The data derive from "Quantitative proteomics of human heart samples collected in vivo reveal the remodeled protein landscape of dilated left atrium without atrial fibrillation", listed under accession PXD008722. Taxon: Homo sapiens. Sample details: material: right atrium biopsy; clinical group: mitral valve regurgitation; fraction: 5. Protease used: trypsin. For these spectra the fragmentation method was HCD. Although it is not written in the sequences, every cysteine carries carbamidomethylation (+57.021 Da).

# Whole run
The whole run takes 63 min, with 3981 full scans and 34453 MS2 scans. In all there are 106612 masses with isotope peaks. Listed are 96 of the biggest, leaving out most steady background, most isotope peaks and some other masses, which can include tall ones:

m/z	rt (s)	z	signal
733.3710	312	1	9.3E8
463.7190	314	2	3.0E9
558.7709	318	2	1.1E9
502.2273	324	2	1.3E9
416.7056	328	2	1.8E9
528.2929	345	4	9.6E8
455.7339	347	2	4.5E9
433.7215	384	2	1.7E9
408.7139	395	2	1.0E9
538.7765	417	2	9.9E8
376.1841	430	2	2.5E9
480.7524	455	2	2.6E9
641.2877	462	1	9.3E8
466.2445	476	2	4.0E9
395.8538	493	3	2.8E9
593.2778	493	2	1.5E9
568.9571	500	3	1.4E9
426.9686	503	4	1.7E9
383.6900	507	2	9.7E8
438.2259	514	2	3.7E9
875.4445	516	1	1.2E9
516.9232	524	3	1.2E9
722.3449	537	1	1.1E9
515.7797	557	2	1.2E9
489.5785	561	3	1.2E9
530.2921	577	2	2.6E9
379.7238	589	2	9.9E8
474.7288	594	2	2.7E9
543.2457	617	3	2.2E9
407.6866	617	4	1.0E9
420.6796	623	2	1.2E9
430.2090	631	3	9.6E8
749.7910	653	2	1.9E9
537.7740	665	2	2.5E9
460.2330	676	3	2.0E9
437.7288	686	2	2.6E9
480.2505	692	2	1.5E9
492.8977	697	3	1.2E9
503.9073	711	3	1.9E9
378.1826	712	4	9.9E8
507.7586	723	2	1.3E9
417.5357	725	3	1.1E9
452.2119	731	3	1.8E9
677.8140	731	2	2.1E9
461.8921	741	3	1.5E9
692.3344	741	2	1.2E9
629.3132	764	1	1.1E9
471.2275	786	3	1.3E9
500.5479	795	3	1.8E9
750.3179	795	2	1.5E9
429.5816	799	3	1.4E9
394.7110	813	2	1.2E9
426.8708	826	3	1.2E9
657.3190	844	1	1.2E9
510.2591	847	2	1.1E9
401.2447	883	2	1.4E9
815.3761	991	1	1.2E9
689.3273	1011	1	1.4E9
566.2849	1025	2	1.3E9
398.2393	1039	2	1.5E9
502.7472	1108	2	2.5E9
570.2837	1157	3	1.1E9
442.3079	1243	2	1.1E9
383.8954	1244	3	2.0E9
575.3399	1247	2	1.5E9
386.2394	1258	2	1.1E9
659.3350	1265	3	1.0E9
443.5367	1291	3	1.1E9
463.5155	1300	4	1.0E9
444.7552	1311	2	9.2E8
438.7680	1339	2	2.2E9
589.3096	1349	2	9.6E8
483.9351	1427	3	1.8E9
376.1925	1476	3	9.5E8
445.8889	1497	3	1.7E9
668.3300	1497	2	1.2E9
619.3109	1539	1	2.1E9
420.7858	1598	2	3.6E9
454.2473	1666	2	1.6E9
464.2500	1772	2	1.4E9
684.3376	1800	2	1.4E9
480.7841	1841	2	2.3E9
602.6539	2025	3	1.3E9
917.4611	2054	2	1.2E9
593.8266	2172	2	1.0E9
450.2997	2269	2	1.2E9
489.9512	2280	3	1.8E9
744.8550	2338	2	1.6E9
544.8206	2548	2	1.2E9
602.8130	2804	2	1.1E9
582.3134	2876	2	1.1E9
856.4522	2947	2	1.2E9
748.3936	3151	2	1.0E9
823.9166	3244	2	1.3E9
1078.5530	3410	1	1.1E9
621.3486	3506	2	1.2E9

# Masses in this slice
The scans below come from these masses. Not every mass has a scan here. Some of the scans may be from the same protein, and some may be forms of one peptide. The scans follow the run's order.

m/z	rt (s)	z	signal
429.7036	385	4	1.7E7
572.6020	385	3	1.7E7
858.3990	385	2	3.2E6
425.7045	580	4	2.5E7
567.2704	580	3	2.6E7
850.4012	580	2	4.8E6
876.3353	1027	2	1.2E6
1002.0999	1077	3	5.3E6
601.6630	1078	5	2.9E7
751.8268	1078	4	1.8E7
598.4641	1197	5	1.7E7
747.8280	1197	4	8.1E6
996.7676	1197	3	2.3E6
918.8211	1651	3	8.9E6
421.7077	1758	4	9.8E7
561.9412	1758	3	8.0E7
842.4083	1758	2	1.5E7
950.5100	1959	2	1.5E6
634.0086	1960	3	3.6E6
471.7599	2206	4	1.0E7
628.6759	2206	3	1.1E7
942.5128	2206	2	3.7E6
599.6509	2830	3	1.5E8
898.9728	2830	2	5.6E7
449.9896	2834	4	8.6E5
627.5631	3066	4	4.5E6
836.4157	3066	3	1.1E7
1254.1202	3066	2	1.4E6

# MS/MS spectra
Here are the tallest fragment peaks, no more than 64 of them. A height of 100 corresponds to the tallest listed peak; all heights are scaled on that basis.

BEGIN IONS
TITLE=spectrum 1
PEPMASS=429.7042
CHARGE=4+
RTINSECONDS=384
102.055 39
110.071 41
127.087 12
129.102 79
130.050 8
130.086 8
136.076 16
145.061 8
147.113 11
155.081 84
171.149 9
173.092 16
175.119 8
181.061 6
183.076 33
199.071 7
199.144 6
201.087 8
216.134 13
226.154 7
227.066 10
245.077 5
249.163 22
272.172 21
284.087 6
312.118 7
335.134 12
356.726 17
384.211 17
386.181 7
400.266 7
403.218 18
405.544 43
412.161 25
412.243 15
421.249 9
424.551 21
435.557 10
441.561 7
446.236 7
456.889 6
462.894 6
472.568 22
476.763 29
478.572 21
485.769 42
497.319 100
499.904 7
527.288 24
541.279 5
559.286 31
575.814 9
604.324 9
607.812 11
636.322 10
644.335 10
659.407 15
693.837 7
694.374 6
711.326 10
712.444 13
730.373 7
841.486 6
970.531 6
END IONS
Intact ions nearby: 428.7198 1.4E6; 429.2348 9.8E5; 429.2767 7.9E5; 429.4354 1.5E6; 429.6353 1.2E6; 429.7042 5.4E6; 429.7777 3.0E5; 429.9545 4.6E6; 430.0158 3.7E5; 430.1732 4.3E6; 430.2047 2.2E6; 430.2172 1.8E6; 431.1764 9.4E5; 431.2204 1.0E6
Labelled peaks: 175.119 y1 +R | 272.172 y2 +P | 400.266 y3 +K | 497.319 y4 +P | 249.163 y4++ | 712.444 y6 +SK | 356.726 y6++ | 841.486 y7 +E | 421.249 y7++ | 970.531 y8 +E | 485.769 y8++ | 559.286 y9++ +M[Oxidation] | 607.812 y10++ +P | 405.544 y10+++ | 636.322 y11++ +G | 424.551 y11+++ | 693.837 y12++ +D | 462.894 y12+++ | 201.087 b2 +EA | 412.243 y7-H2O++ | 476.763 y8-H2O++ | 527.288 y9-CH4SO++ | 575.814 y10-CH4SO++ | 604.324 y11-CH4SO++ | 183.076 b2-H2O | 312.118 b3-H2O | 102.055 a1 | 173.092 a2 | 127.087 internal-GP-CO | 155.081 internal-GP | 216.134 internal-SK | 226.154 internal-KP | 227.066 internal-ED-H2O | 245.077 internal-ED
Match: EAEDGPM[Oxidation]EESKPKPR
Estimated probability: 0.99
Other candidates: none close
From: Troponin T, cardiac muscle (TNNT2, P45379)

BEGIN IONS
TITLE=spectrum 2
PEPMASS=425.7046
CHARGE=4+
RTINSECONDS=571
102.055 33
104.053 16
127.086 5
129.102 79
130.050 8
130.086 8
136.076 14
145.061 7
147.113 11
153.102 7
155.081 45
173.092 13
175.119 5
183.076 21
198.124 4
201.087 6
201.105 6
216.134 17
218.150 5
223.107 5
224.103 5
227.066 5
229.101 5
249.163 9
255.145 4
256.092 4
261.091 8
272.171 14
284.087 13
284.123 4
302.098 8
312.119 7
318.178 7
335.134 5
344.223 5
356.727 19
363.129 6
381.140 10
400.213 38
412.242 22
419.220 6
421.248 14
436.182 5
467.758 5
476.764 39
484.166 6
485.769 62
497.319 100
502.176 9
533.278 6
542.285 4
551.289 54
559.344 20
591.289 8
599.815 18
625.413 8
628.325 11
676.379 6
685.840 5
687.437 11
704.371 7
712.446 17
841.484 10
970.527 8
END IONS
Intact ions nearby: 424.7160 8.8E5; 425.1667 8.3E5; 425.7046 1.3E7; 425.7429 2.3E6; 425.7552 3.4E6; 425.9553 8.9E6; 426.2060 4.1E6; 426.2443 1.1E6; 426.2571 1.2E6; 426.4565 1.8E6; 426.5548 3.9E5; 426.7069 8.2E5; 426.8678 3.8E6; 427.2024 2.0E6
Relative to scan 1, this peptide measures about 16.00 Da lighter. Shared peaks include that scan's y4, y4++, y6, y6++, y7, y7++, y8 and y8++. Shifted by that mass, divided by the ion's charge: that scan's y9++ to 551.289, y10++ to 599.815, y10+++ to 400.213, y11++ to 628.325, y11+++ to 419.220.
Labelled peaks: 175.119 y1 +R | 272.171 y2 +P | 497.319 y4 +PK | 249.163 y4++ | 625.413 y5 +K | 712.446 y6 +S | 356.727 y6++ | 841.484 y7 +E | 421.248 y7++ | 970.527 y8 +E | 485.769 y8++ | 551.289 y9++ +M | 599.815 y10++ +P | 400.213 y10+++ | 628.325 y11++ +G | 419.220 y11+++ | 685.840 y12++ +D | 201.087 b2 +EA | 502.176 b5 +EDG | 255.145 y2-NH3 | 412.242 y7-H2O++ | 476.764 y8-H2O++ | 542.285 y9-H2O++ | 183.076 b2-H2O | 312.119 b3-H2O | 484.166 b5-H2O | 102.055 a1 | 173.092 a2 | 127.086 internal-GP-CO | 155.081 internal-GP | 198.124 internal-SK-H2O | 201.105 internal-PM-CO | 216.134 internal-SK | 229.101 internal-PM | 261.091 internal-ME | 284.087 internal-EDG-H2O | 302.098 internal-EDG | 104.053 Imm-M
Match: EAEDGPMEESKPKPR
Estimated probability: 0.99
Other candidates: none close
From: Troponin T, cardiac muscle (TNNT2, P45379)

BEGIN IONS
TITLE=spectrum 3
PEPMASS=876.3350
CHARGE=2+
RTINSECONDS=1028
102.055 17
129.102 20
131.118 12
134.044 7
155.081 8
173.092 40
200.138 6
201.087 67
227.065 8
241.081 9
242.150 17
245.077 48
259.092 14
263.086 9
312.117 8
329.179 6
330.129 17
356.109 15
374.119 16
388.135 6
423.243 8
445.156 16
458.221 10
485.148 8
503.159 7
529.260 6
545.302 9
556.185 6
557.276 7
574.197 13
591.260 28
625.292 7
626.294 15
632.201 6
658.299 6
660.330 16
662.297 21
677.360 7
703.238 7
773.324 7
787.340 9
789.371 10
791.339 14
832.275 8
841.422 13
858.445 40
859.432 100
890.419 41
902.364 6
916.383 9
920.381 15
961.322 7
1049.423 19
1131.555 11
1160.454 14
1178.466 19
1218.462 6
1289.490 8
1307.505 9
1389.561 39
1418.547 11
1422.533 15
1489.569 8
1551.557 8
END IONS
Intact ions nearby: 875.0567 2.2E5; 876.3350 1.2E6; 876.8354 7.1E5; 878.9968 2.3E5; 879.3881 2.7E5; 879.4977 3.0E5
Labelled peaks: 134.044 y1 +D | 263.086 y2 +E | 591.260 y5 +KEA | 662.297 y6 +A | 791.339 y7 +E | 920.381 y8 +E | 1049.423 y9 +E | 1178.466 y10 +E | 1307.505 y11 +E | 1422.533 y12 +D | 201.087 b2 +AE | 330.129 b3 +E | 445.156 b4 +D | 574.197 b5 +E | 703.238 b6 +E | 832.275 b7 +E | 961.322 b8 +E | 1289.490 b11 +EAK | 1418.547 b12 +E | 1489.569 b13 +A | 245.077 y2-H2O | 773.324 y7-H2O | 902.364 y8-H2O | 1160.454 y10-H2O | 312.117 b3-H2O | 556.185 b5-H2O | 173.092 a2 | 200.138 internal-AK | 241.081 internal-EE-H2O | 259.092 internal-EE | 329.179 internal-EAK | 356.109 internal-EED-H2O | 374.119 internal-EED | 388.135 internal-EEE | 458.221 internal-EEAK | 503.159 internal-EEDE | 102.055 Imm-E
Match: AEEDEEEEEAKEAED
Estimated probability: 0.99
Other candidates: none close
From: Troponin T, cardiac muscle (TNNT2, P45379)

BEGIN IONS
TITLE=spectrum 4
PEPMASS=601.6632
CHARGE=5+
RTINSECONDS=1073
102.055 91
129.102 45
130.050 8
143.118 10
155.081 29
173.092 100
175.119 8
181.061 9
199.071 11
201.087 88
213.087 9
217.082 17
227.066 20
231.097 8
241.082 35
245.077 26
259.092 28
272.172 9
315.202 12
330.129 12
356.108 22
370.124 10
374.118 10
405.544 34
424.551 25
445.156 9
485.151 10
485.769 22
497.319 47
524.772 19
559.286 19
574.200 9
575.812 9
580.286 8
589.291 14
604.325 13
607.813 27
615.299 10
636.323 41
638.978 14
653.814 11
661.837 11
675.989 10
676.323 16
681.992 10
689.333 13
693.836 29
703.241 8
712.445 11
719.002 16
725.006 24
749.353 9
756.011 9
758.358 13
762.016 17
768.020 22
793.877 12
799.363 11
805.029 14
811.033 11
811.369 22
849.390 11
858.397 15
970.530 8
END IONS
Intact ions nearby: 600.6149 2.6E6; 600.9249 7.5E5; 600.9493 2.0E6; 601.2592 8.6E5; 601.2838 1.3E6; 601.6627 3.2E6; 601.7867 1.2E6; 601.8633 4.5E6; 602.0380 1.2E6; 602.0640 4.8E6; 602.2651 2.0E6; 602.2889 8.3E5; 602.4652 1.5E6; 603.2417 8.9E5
Compared with scan 1, the neutral mass is about 1288.49 Da heavier. Shared peaks include that scan's y8, y8++, y9++, y10++, y10+++, y11++, y11+++ and y12++.
Labelled peaks: 175.119 y1 +R | 272.172 y2 +P | 497.319 y4 +PK | 712.445 y6 +SK | 970.530 y8 +EE | 485.769 y8++ | 559.286 y9++ +M[Oxidation] | 607.813 y10++ +P | 405.544 y10+++ | 636.323 y11++ +G | 424.551 y11+++ | 693.836 y12++ +D | 758.358 y13++ +E | 793.877 y14++ +A | 858.397 y15++ +E | 615.299 y16+++ +K | 638.978 y17+++ +A | 681.992 y18+++ +E | 725.006 y19+++ +E | 768.020 y20+++ +E | 811.033 y21+++ +E | 201.087 b2 +AE | 330.129 b3 +E | 445.156 b4 +D | 574.200 b5 +E | 703.241 b6 +E | 575.812 y10-CH4SO++ | 604.325 y11-CH4SO++ | 661.837 y12-CH4SO++ | 749.353 y13-H2O++ | 849.390 y15-H2O++ | 173.092 a2 | 155.081 internal-GP | 199.071 internal-ES-H2O | 217.082 internal-ES | 227.066 internal-ED-H2O | 231.097 internal-EE-CO | 241.082 internal-EE-H2O | 245.077 internal-ED | 259.092 internal-EE | 356.108 internal-EED-H2O | 374.118 internal-EED | 102.055 Imm-E | 811.369 y21+++ iso1
Match: AEEDEEEEEAKEAEDGPM[Oxidation]EESKPKPR
Estimated probability: 0.99
Other candidates: none close
From: Troponin T, cardiac muscle (TNNT2, P45379)

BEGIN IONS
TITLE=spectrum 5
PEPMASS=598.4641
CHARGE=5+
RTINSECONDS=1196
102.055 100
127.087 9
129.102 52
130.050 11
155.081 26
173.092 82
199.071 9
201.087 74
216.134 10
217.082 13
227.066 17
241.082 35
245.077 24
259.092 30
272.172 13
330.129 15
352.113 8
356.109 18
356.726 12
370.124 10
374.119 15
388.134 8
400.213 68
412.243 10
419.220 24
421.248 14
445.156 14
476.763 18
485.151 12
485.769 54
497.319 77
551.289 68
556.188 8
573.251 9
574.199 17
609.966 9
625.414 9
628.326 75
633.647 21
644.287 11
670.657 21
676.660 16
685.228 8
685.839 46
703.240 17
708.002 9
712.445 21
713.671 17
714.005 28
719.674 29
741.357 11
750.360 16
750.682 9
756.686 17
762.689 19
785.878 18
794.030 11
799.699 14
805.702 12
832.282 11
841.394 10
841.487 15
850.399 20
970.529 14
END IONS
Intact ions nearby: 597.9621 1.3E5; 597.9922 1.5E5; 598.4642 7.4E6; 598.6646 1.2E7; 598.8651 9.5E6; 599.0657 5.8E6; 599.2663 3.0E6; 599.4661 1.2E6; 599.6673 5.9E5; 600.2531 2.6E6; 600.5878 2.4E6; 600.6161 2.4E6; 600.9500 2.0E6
Against scan 4, this peptide measures about 16.00 Da lighter. The peaks in common include scan 4's b4, b5, b6, y2, y4, y6, y8 and y8++. Shifted by that mass, divided by the ion's charge: that scan's y9++ to 551.289, y10+++ to 400.213, y11++ to 628.326, y11+++ to 419.220, y12++ to 685.839.
Labelled peaks: 272.172 y2 +PR | 497.319 y4 +PK | 625.414 y5 +K | 712.445 y6 +S | 356.726 y6++ | 841.487 y7 +E | 421.248 y7++ | 970.529 y8 +E | 485.769 y8++ | 551.289 y9++ +M | 400.213 y10+++ +P | 628.326 y11++ +G | 419.220 y11+++ | 685.839 y12++ +D | 750.360 y13++ +E | 785.878 y14++ +A | 850.399 y15++ +E | 609.966 y16+++ +K | 633.647 y17+++ +A | 676.660 y18+++ +E | 719.674 y19+++ +E | 762.689 y20+++ +E | 805.702 y21+++ +E | 201.087 b2 +AE | 330.129 b3 +E | 445.156 b4 +D | 574.199 b5 +E | 703.240 b6 +E | 832.282 b7 +E | 412.243 y7-H2O++ | 476.763 y8-H2O++ | 741.357 y13-H2O++ | 841.394 y15-H2O++ | 556.188 b5-H2O | 685.228 b6-H2O | 173.092 a2 | 127.087 internal-GP-CO | 155.081 internal-GP | 199.071 internal-ES-H2O | 216.134 internal-SK | 217.082 internal-ES | 227.066 internal-ED-H2O | 241.082 internal-EE-H2O | 245.077 internal-ED | 259.092 internal-EE | 356.109 internal-EED-H2O | 370.124 internal-EEE-H2O | 374.119 internal-EED | 388.134 internal-EEE | 102.055 Imm-E
Match: AEEDEEEEEAKEAEDGPMEESKPKPR
Estimated probability: 0.99
Other candidates: none close
From: Troponin T, cardiac muscle (TNNT2, P45379)

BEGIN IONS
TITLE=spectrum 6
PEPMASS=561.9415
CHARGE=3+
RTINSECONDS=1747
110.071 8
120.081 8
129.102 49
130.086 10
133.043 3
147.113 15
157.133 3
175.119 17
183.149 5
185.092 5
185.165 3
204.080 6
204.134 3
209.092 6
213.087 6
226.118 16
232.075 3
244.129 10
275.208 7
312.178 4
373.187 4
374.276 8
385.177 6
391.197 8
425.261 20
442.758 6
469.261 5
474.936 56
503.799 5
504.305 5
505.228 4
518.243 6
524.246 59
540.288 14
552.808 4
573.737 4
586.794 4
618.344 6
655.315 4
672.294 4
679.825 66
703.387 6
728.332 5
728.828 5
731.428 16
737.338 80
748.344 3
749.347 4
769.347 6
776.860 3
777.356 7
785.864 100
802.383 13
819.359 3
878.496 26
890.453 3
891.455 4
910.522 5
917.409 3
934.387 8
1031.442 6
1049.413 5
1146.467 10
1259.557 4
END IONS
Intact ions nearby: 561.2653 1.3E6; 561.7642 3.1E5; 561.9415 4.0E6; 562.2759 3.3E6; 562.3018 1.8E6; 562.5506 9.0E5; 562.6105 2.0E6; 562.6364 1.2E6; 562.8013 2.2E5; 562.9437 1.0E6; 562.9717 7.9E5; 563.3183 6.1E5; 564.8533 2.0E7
Labelled peaks: 175.119 y1 +R | 312.178 y2 +H | 425.261 y3 +I | 540.288 y4 +D | 655.315 y5 +D | 802.383 y6 +F | 917.409 y7 +D | 586.794 y9++ +RV | 679.825 y11++ +GE | 737.338 y12++ +D | 785.864 y13++ +P | 524.246 y13+++ | 1259.557 b11 | 728.332 y12-H2O++ | 728.828 y12-NH3++ | 776.860 y13-H2O++ | 777.356 y13-NH3++ | 183.149 a2 | 185.092 internal-PD-CO | 213.087 internal-PD | 110.071 Imm-H | 120.081 Imm-F
Match: IPDGERVDFDDIHR
Estimated probability: 0.99
Other candidates: none close
From: Troponin T, cardiac muscle (TNNT2, P45379)

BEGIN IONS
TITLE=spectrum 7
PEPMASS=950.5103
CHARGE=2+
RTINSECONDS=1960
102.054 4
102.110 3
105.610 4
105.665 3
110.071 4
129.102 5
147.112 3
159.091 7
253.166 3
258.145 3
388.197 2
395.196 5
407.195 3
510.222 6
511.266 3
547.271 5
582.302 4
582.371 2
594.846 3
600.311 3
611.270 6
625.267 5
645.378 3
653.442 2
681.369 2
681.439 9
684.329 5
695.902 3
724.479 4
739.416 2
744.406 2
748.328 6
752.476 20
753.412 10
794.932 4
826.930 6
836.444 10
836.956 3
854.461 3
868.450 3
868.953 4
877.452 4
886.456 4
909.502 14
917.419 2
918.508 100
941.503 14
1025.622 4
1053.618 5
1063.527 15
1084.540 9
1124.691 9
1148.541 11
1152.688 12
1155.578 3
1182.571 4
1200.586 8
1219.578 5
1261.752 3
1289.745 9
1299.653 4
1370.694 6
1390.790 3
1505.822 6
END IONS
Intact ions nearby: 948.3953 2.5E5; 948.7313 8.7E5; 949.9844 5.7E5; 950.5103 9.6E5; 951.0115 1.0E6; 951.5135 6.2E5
Labelled peaks: 147.112 y1 +K | 395.196 y3 +M[Oxidation]T | 510.222 y4 +D | 611.270 y5 +T | 748.328 y6 +H | 1148.541 y10 | 1219.578 y11 +A | 582.371 b5 | 681.439 b6 +V | 752.476 b7 +A | 1053.618 b10 +PGF | 1152.688 b11 +V | 1289.745 b12 +H | 645.378 b12++ | 1390.790 b13 +T | 695.902 b13++ | 1505.822 b14 +D | 753.412 b14++ | 826.930 b15++ +M[Oxidation] | 877.452 b16++ +T | 129.102 y1-H2O | 547.271 y5-CH4SO | 684.329 y6-CH4SO | 1084.540 y10-CH4SO | 1155.578 y11-CH4SO | 253.166 b2-NH3 | 744.406 b14-H2O++ | 868.450 b16-H2O++ | 653.442 a6 | 724.479 a7 | 1025.622 a10 | 1124.691 a11 | 1261.752 a12 | 918.508 precursor-CH4SO++ | 941.503 precursor-H2O++ | 110.071 Imm-H | 868.953 b16-H2O++ iso1
Match: IRVNVVAPGFVHTDM[Oxidation]TK
Estimated probability: 0.99
Other candidates: none close
From: 3-oxoacyl-[acyl-carrier-protein] reductase (CBR4, Q8N4T8)

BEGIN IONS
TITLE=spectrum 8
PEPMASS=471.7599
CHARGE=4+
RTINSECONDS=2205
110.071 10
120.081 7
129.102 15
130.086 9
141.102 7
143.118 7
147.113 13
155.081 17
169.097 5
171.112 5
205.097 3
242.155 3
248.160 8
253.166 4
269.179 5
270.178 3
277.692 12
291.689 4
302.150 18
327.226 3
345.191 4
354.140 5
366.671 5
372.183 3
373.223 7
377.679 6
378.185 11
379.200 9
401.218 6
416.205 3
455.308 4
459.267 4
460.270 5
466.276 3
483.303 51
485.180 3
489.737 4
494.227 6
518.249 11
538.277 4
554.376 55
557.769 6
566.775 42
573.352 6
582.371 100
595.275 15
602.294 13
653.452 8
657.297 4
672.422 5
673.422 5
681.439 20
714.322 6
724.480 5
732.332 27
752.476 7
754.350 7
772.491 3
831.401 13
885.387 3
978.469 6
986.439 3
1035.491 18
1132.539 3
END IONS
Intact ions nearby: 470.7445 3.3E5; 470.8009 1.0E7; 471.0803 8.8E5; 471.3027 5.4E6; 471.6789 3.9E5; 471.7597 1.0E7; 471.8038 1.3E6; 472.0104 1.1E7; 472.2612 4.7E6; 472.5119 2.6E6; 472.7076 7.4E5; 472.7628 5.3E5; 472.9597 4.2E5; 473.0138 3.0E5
Compared with scan 7, the neutral mass is about 16.00 Da lighter. The peaks in common include scan 7's b5, b6, b7 and y1. Shifted by that mass: that scan's y3 to 379.200, y4 to 494.227, y5 to 595.275, y6 to 732.332, y10 to 1132.539.
Labelled peaks: 147.113 y1 +K | 248.160 y2 +T | 379.200 y3 +M | 494.227 y4 +D | 595.275 y5 +T | 732.332 y6 +H | 366.671 y6++ | 831.401 y7 +V | 416.205 y7++ | 978.469 y8 +F | 489.737 y8++ | 1035.491 y9 +G | 518.249 y9++ | 1132.539 y10 +P | 566.775 y10++ | 378.185 y10+++ | 602.294 y11++ +A | 483.303 b4 | 242.155 b4++ | 582.371 b5 +V | 291.689 b5++ | 681.439 b6 +V | 752.476 b7 +A | 129.102 y1-H2O | 130.086 y1-NH3 | 714.322 y6-H2O | 557.769 y10-H2O++ | 253.166 b2-NH3 | 466.276 b4-NH3 | 455.308 a4 | 554.376 a5 | 724.480 a7 | 141.102 internal-AP-CO | 143.118 internal-VA-CO | 155.081 internal-PG | 169.097 internal-AP | 171.112 internal-VA | 205.097 internal-GF | 270.178 internal-VVA | 302.150 internal-PGF | 354.140 internal-HTD | 401.218 internal-PGFV | 485.180 internal-HTDM | 538.277 internal-PGFVH | 110.071 Imm-H | 120.081 Imm-F
Match: IRVNVVAPGFVHTDMTK
Estimated probability: 0.99
Other candidates: none close
From: 3-oxoacyl-[acyl-carrier-protein] reductase (CBR4, Q8N4T8)

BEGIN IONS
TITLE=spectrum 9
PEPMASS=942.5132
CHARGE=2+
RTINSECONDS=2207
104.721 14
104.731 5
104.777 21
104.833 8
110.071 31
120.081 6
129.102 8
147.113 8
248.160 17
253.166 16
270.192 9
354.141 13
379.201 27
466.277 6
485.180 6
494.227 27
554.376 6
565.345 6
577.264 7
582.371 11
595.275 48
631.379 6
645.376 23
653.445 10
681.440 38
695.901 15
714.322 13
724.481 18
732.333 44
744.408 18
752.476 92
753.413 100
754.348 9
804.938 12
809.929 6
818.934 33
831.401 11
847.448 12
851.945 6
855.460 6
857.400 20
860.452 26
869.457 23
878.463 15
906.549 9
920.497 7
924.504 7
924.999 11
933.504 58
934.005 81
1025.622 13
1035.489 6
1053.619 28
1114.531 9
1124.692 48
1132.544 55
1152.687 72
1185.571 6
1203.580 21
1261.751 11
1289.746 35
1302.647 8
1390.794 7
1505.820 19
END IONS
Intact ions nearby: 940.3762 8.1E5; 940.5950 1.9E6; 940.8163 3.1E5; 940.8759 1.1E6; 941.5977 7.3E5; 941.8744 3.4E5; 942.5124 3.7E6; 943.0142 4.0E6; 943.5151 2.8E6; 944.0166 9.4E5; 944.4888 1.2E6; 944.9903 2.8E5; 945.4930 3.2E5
The same neutral mass as scan 8, at another charge and at about the same time. The peaks in common include that scan's y2, y3, y4, y5, y6, y7, y9 and y10.
Labelled peaks: 147.113 y1 +K | 248.160 y2 +T | 379.201 y3 +M | 494.227 y4 +D | 595.275 y5 +T | 732.333 y6 +H | 831.401 y7 +V | 1035.489 y9 +GF | 1132.544 y10 +P | 1203.580 y11 +A | 1302.647 y12 +V | 270.192 b2 +IR | 582.371 b5 +VNV | 681.440 b6 +V | 752.476 b7 +A | 906.549 b9 +PG | 1053.619 b10 +F | 1152.687 b11 +V | 1289.746 b12 +H | 645.376 b12++ | 1390.794 b13 +T | 695.901 b13++ | 1505.820 b14 +D | 753.413 b14++ | 818.934 b15++ +M | 869.457 b16++ +T | 129.102 y1-H2O | 577.264 y5-H2O | 714.322 y6-H2O | 1114.531 y10-H2O | 1185.571 y11-H2O | 253.166 b2-NH3 | 466.277 b4-NH3 | 565.345 b5-NH3 | 744.408 b14-H2O++ | 809.929 b15-H2O++ | 860.452 b16-H2O++ | 554.376 a5 | 653.445 a6 | 724.481 a7 | 1025.622 a10 | 1124.692 a11 | 1261.751 a12 | 933.504 precursor-H2O++ | 934.005 precursor-NH3++ | 354.141 internal-HTD | 485.180 internal-HTDM | 110.071 Imm-H | 120.081 Imm-F
Match: IRVNVVAPGFVHTDMTK
Estimated probability: 0.99
Other candidates: none close
From: 3-oxoacyl-[acyl-carrier-protein] reductase (CBR4, Q8N4T8)

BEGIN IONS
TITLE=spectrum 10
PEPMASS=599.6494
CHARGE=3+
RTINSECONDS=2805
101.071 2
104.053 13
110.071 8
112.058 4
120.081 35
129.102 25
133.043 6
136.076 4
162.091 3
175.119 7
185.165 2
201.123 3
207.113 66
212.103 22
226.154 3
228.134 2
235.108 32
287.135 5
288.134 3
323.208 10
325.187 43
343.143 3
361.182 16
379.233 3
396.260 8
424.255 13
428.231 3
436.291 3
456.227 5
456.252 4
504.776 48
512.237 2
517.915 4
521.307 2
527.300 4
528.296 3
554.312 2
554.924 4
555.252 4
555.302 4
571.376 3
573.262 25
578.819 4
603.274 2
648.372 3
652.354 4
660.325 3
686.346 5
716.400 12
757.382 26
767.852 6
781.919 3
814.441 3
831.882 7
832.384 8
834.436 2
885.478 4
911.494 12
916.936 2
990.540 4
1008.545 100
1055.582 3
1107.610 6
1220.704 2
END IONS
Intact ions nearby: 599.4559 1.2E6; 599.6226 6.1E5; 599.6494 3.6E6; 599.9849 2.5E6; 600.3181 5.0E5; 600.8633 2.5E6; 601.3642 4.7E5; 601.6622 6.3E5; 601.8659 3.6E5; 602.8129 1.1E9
Labelled peaks: 175.119 y1 +R | 361.182 y3 +GE | 573.262 y5 +PD | 287.135 y5++ | 686.346 y6 +I | 814.441 y7 +K | 911.494 y8 +P | 456.252 y8++ | 1008.545 y9 +P | 504.776 y9++ | 1107.610 y10 +V | 554.312 y10++ | 1220.704 y11 +L | 716.400 y13++ +PN | 781.919 y14++ +M | 235.108 b2 +SF | 555.252 y5-H2O | 990.540 y9-H2O | 207.113 a2 | 212.103 internal-PN | 226.154 internal-PK | 228.134 internal-NL | 323.208 internal-PPK | 325.187 internal-PNL | 343.143 internal-MPN | 424.255 internal-PNLV | 436.291 internal-PPKI | 456.227 internal-MPNL | 521.307 internal-PNLVP | 648.372 internal-PPKIPD | 104.053 Imm-M | 120.081 Imm-F
Match: SFMPNLVPPKIPDGER
Estimated probability: 0.99
Other candidates: none close
From: Troponin T, cardiac muscle (TNNT2, P45379)

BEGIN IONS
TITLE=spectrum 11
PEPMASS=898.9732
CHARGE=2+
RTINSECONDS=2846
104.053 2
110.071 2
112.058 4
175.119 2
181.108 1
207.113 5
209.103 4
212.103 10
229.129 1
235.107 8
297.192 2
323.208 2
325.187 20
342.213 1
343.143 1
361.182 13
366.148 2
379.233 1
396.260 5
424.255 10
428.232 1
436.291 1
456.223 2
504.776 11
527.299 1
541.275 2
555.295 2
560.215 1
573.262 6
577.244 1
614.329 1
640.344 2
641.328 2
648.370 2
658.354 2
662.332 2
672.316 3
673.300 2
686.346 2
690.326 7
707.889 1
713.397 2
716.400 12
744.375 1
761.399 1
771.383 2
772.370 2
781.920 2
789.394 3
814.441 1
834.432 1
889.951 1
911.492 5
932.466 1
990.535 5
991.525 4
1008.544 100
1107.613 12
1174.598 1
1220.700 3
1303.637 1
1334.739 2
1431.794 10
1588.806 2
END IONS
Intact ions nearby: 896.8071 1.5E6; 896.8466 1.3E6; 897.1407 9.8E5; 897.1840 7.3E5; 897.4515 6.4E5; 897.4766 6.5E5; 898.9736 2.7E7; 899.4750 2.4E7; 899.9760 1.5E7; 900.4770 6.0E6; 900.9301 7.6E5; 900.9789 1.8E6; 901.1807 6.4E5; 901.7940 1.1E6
Same neutral mass as scan 10, in a different charge state. Shared peaks include scan 10's y7, y8, y9, y9++, y10, y11, y13++ and y14++.
Labelled peaks: 175.119 y1 +R | 361.182 y3 +GE | 573.262 y5 +PD | 686.346 y6 +I | 814.441 y7 +K | 911.492 y8 +P | 1008.544 y9 +P | 504.776 y9++ | 1107.613 y10 +V | 1220.700 y11 +L | 1334.739 y12 +N | 1431.794 y13 +P | 716.400 y13++ | 781.920 y14++ +M | 235.107 b2 +SF | 366.148 b3 +M | 577.244 b5 +PN | 690.326 b6 +L | 789.394 b7 +V | 990.535 y9-H2O | 991.525 y9-NH3 | 707.889 y13-NH3++ | 560.215 b5-NH3 | 672.316 b6-H2O | 673.300 b6-NH3 | 771.383 b7-H2O | 772.370 b7-NH3 | 207.113 a2 | 662.332 a6 | 761.399 a7 | 212.103 internal-PN | 323.208 internal-PPK | 325.187 internal-PNL | 343.143 internal-MPN | 424.255 internal-PNLV | 436.291 internal-PPKI | 648.370 internal-PPKIPD | 104.053 Imm-M
Match: SFMPNLVPPKIPDGER
Estimated probability: 0.99
Other candidates: none close
From: Troponin T, cardiac muscle (TNNT2, P45379)

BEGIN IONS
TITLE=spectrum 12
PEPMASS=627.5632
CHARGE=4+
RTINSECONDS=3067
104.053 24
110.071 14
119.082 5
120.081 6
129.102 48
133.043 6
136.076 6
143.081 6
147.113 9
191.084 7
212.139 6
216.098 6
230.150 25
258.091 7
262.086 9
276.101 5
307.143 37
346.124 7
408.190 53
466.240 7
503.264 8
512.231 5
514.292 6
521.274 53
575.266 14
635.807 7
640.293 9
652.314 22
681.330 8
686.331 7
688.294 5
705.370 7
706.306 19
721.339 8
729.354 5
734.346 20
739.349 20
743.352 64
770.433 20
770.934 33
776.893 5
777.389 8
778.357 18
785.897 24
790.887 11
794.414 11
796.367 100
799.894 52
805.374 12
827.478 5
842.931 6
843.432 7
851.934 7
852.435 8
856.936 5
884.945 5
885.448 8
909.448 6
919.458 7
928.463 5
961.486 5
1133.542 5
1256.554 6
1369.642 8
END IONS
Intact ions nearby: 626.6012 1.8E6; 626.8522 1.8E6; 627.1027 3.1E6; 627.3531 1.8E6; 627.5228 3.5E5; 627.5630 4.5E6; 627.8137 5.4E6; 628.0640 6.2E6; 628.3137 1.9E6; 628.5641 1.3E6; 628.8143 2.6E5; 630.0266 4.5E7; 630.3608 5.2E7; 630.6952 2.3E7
Labelled peaks: 147.113 y1 +K | 307.143 y2 +C | 408.190 y3 +T | 521.274 y4 +L | 652.314 y5 +M | 739.349 y6 +S | 796.367 y7 +G | 909.448 y8 +L | 851.934 y15++ | 230.150 b2 +TK | 575.266 b5 +TED | 706.306 b6 +M | 805.374 b7 +V | 1133.542 b10 +SQL | 635.807 b11++ +H | 686.331 b12++ +T | 743.352 b13++ +N | 799.894 b14++ +L | 884.945 b16++ +LG | 928.463 b17++ +S | 129.102 y1-H2O | 503.264 y4-H2O | 721.339 y6-H2O | 778.357 y7-H2O | 842.931 y15-H2O++ | 212.139 b2-H2O | 688.294 b6-H2O | 734.346 b13-H2O++ | 790.887 b14-H2O++ | 919.458 b17-H2O++ | 216.098 internal-SQ | 258.091 internal-GSM-H2O | 262.086 internal-TC | 276.101 internal-GSM | 346.124 internal-TED | 466.240 internal-SQLH | 104.053 Imm-M | 110.071 Imm-H | 133.043 Imm-C(cam) | 843.432 y15-H2O++ iso1 | 852.435 y15++ iso1 | 885.448 b16++ iso1
Match: TKTEDMVSQLHTNLLGSMLTCK
Estimated probability: 0.99
Other candidates: none close
From: 3-oxoacyl-[acyl-carrier-protein] reductase (CBR4, Q8N4T8)

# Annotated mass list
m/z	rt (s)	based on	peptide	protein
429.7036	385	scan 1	EAEDGPM[Oxidation]EESKPKPR	TNNT2
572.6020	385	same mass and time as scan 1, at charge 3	EAEDGPM[Oxidation]EESKPKPR	TNNT2
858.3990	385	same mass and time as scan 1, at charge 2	EAEDGPM[Oxidation]EESKPKPR	TNNT2
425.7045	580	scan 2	EAEDGPMEESKPKPR	TNNT2
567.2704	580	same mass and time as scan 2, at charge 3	EAEDGPMEESKPKPR	TNNT2
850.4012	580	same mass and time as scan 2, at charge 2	EAEDGPMEESKPKPR	TNNT2
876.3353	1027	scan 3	AEEDEEEEEAKEAED	TNNT2
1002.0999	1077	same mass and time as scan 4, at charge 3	AEEDEEEEEAKEAEDGPM[Oxidation]EESKPKPR	TNNT2
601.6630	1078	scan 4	AEEDEEEEEAKEAEDGPM[Oxidation]EESKPKPR	TNNT2
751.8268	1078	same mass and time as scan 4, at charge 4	AEEDEEEEEAKEAEDGPM[Oxidation]EESKPKPR	TNNT2
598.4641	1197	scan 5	AEEDEEEEEAKEAEDGPMEESKPKPR	TNNT2
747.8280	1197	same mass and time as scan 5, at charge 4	AEEDEEEEEAKEAEDGPMEESKPKPR	TNNT2
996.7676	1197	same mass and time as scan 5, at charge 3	AEEDEEEEEAKEAEDGPMEESKPKPR	TNNT2
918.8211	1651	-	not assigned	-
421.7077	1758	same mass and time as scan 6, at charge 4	IPDGERVDFDDIHR	TNNT2
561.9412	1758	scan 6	IPDGERVDFDDIHR	TNNT2
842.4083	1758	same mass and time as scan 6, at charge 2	IPDGERVDFDDIHR	TNNT2
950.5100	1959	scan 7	IRVNVVAPGFVHTDM[Oxidation]TK	CBR4
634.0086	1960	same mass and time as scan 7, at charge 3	IRVNVVAPGFVHTDM[Oxidation]TK	CBR4
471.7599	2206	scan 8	IRVNVVAPGFVHTDMTK	CBR4
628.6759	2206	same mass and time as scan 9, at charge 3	IRVNVVAPGFVHTDMTK	CBR4
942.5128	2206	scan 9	IRVNVVAPGFVHTDMTK	CBR4
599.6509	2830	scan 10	SFMPNLVPPKIPDGER	TNNT2
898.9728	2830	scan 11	SFMPNLVPPKIPDGER	TNNT2
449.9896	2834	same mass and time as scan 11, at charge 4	SFMPNLVPPKIPDGER	TNNT2
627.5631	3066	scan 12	TKTEDMVSQLHTNLLGSMLTCK	CBR4
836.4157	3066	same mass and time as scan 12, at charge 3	TKTEDMVSQLHTNLLGSMLTCK	CBR4
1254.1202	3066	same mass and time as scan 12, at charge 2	TKTEDMVSQLHTNLLGSMLTCK	CBR4

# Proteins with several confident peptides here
- Scans 1, 2, 3, 4, 5, 6, 10 and 11: 5 peptides of Troponin T, cardiac muscle (TNNT2, P45379). These scans cover residues 53-102 of its 298 residues.
- Scans 7, 8, 9 and 12: 2 peptides of 3-oxoacyl-[acyl-carrier-protein] reductase (CBR4, Q8N4T8). These scans cover residues 95-116 and 171-187 of its 237 residues.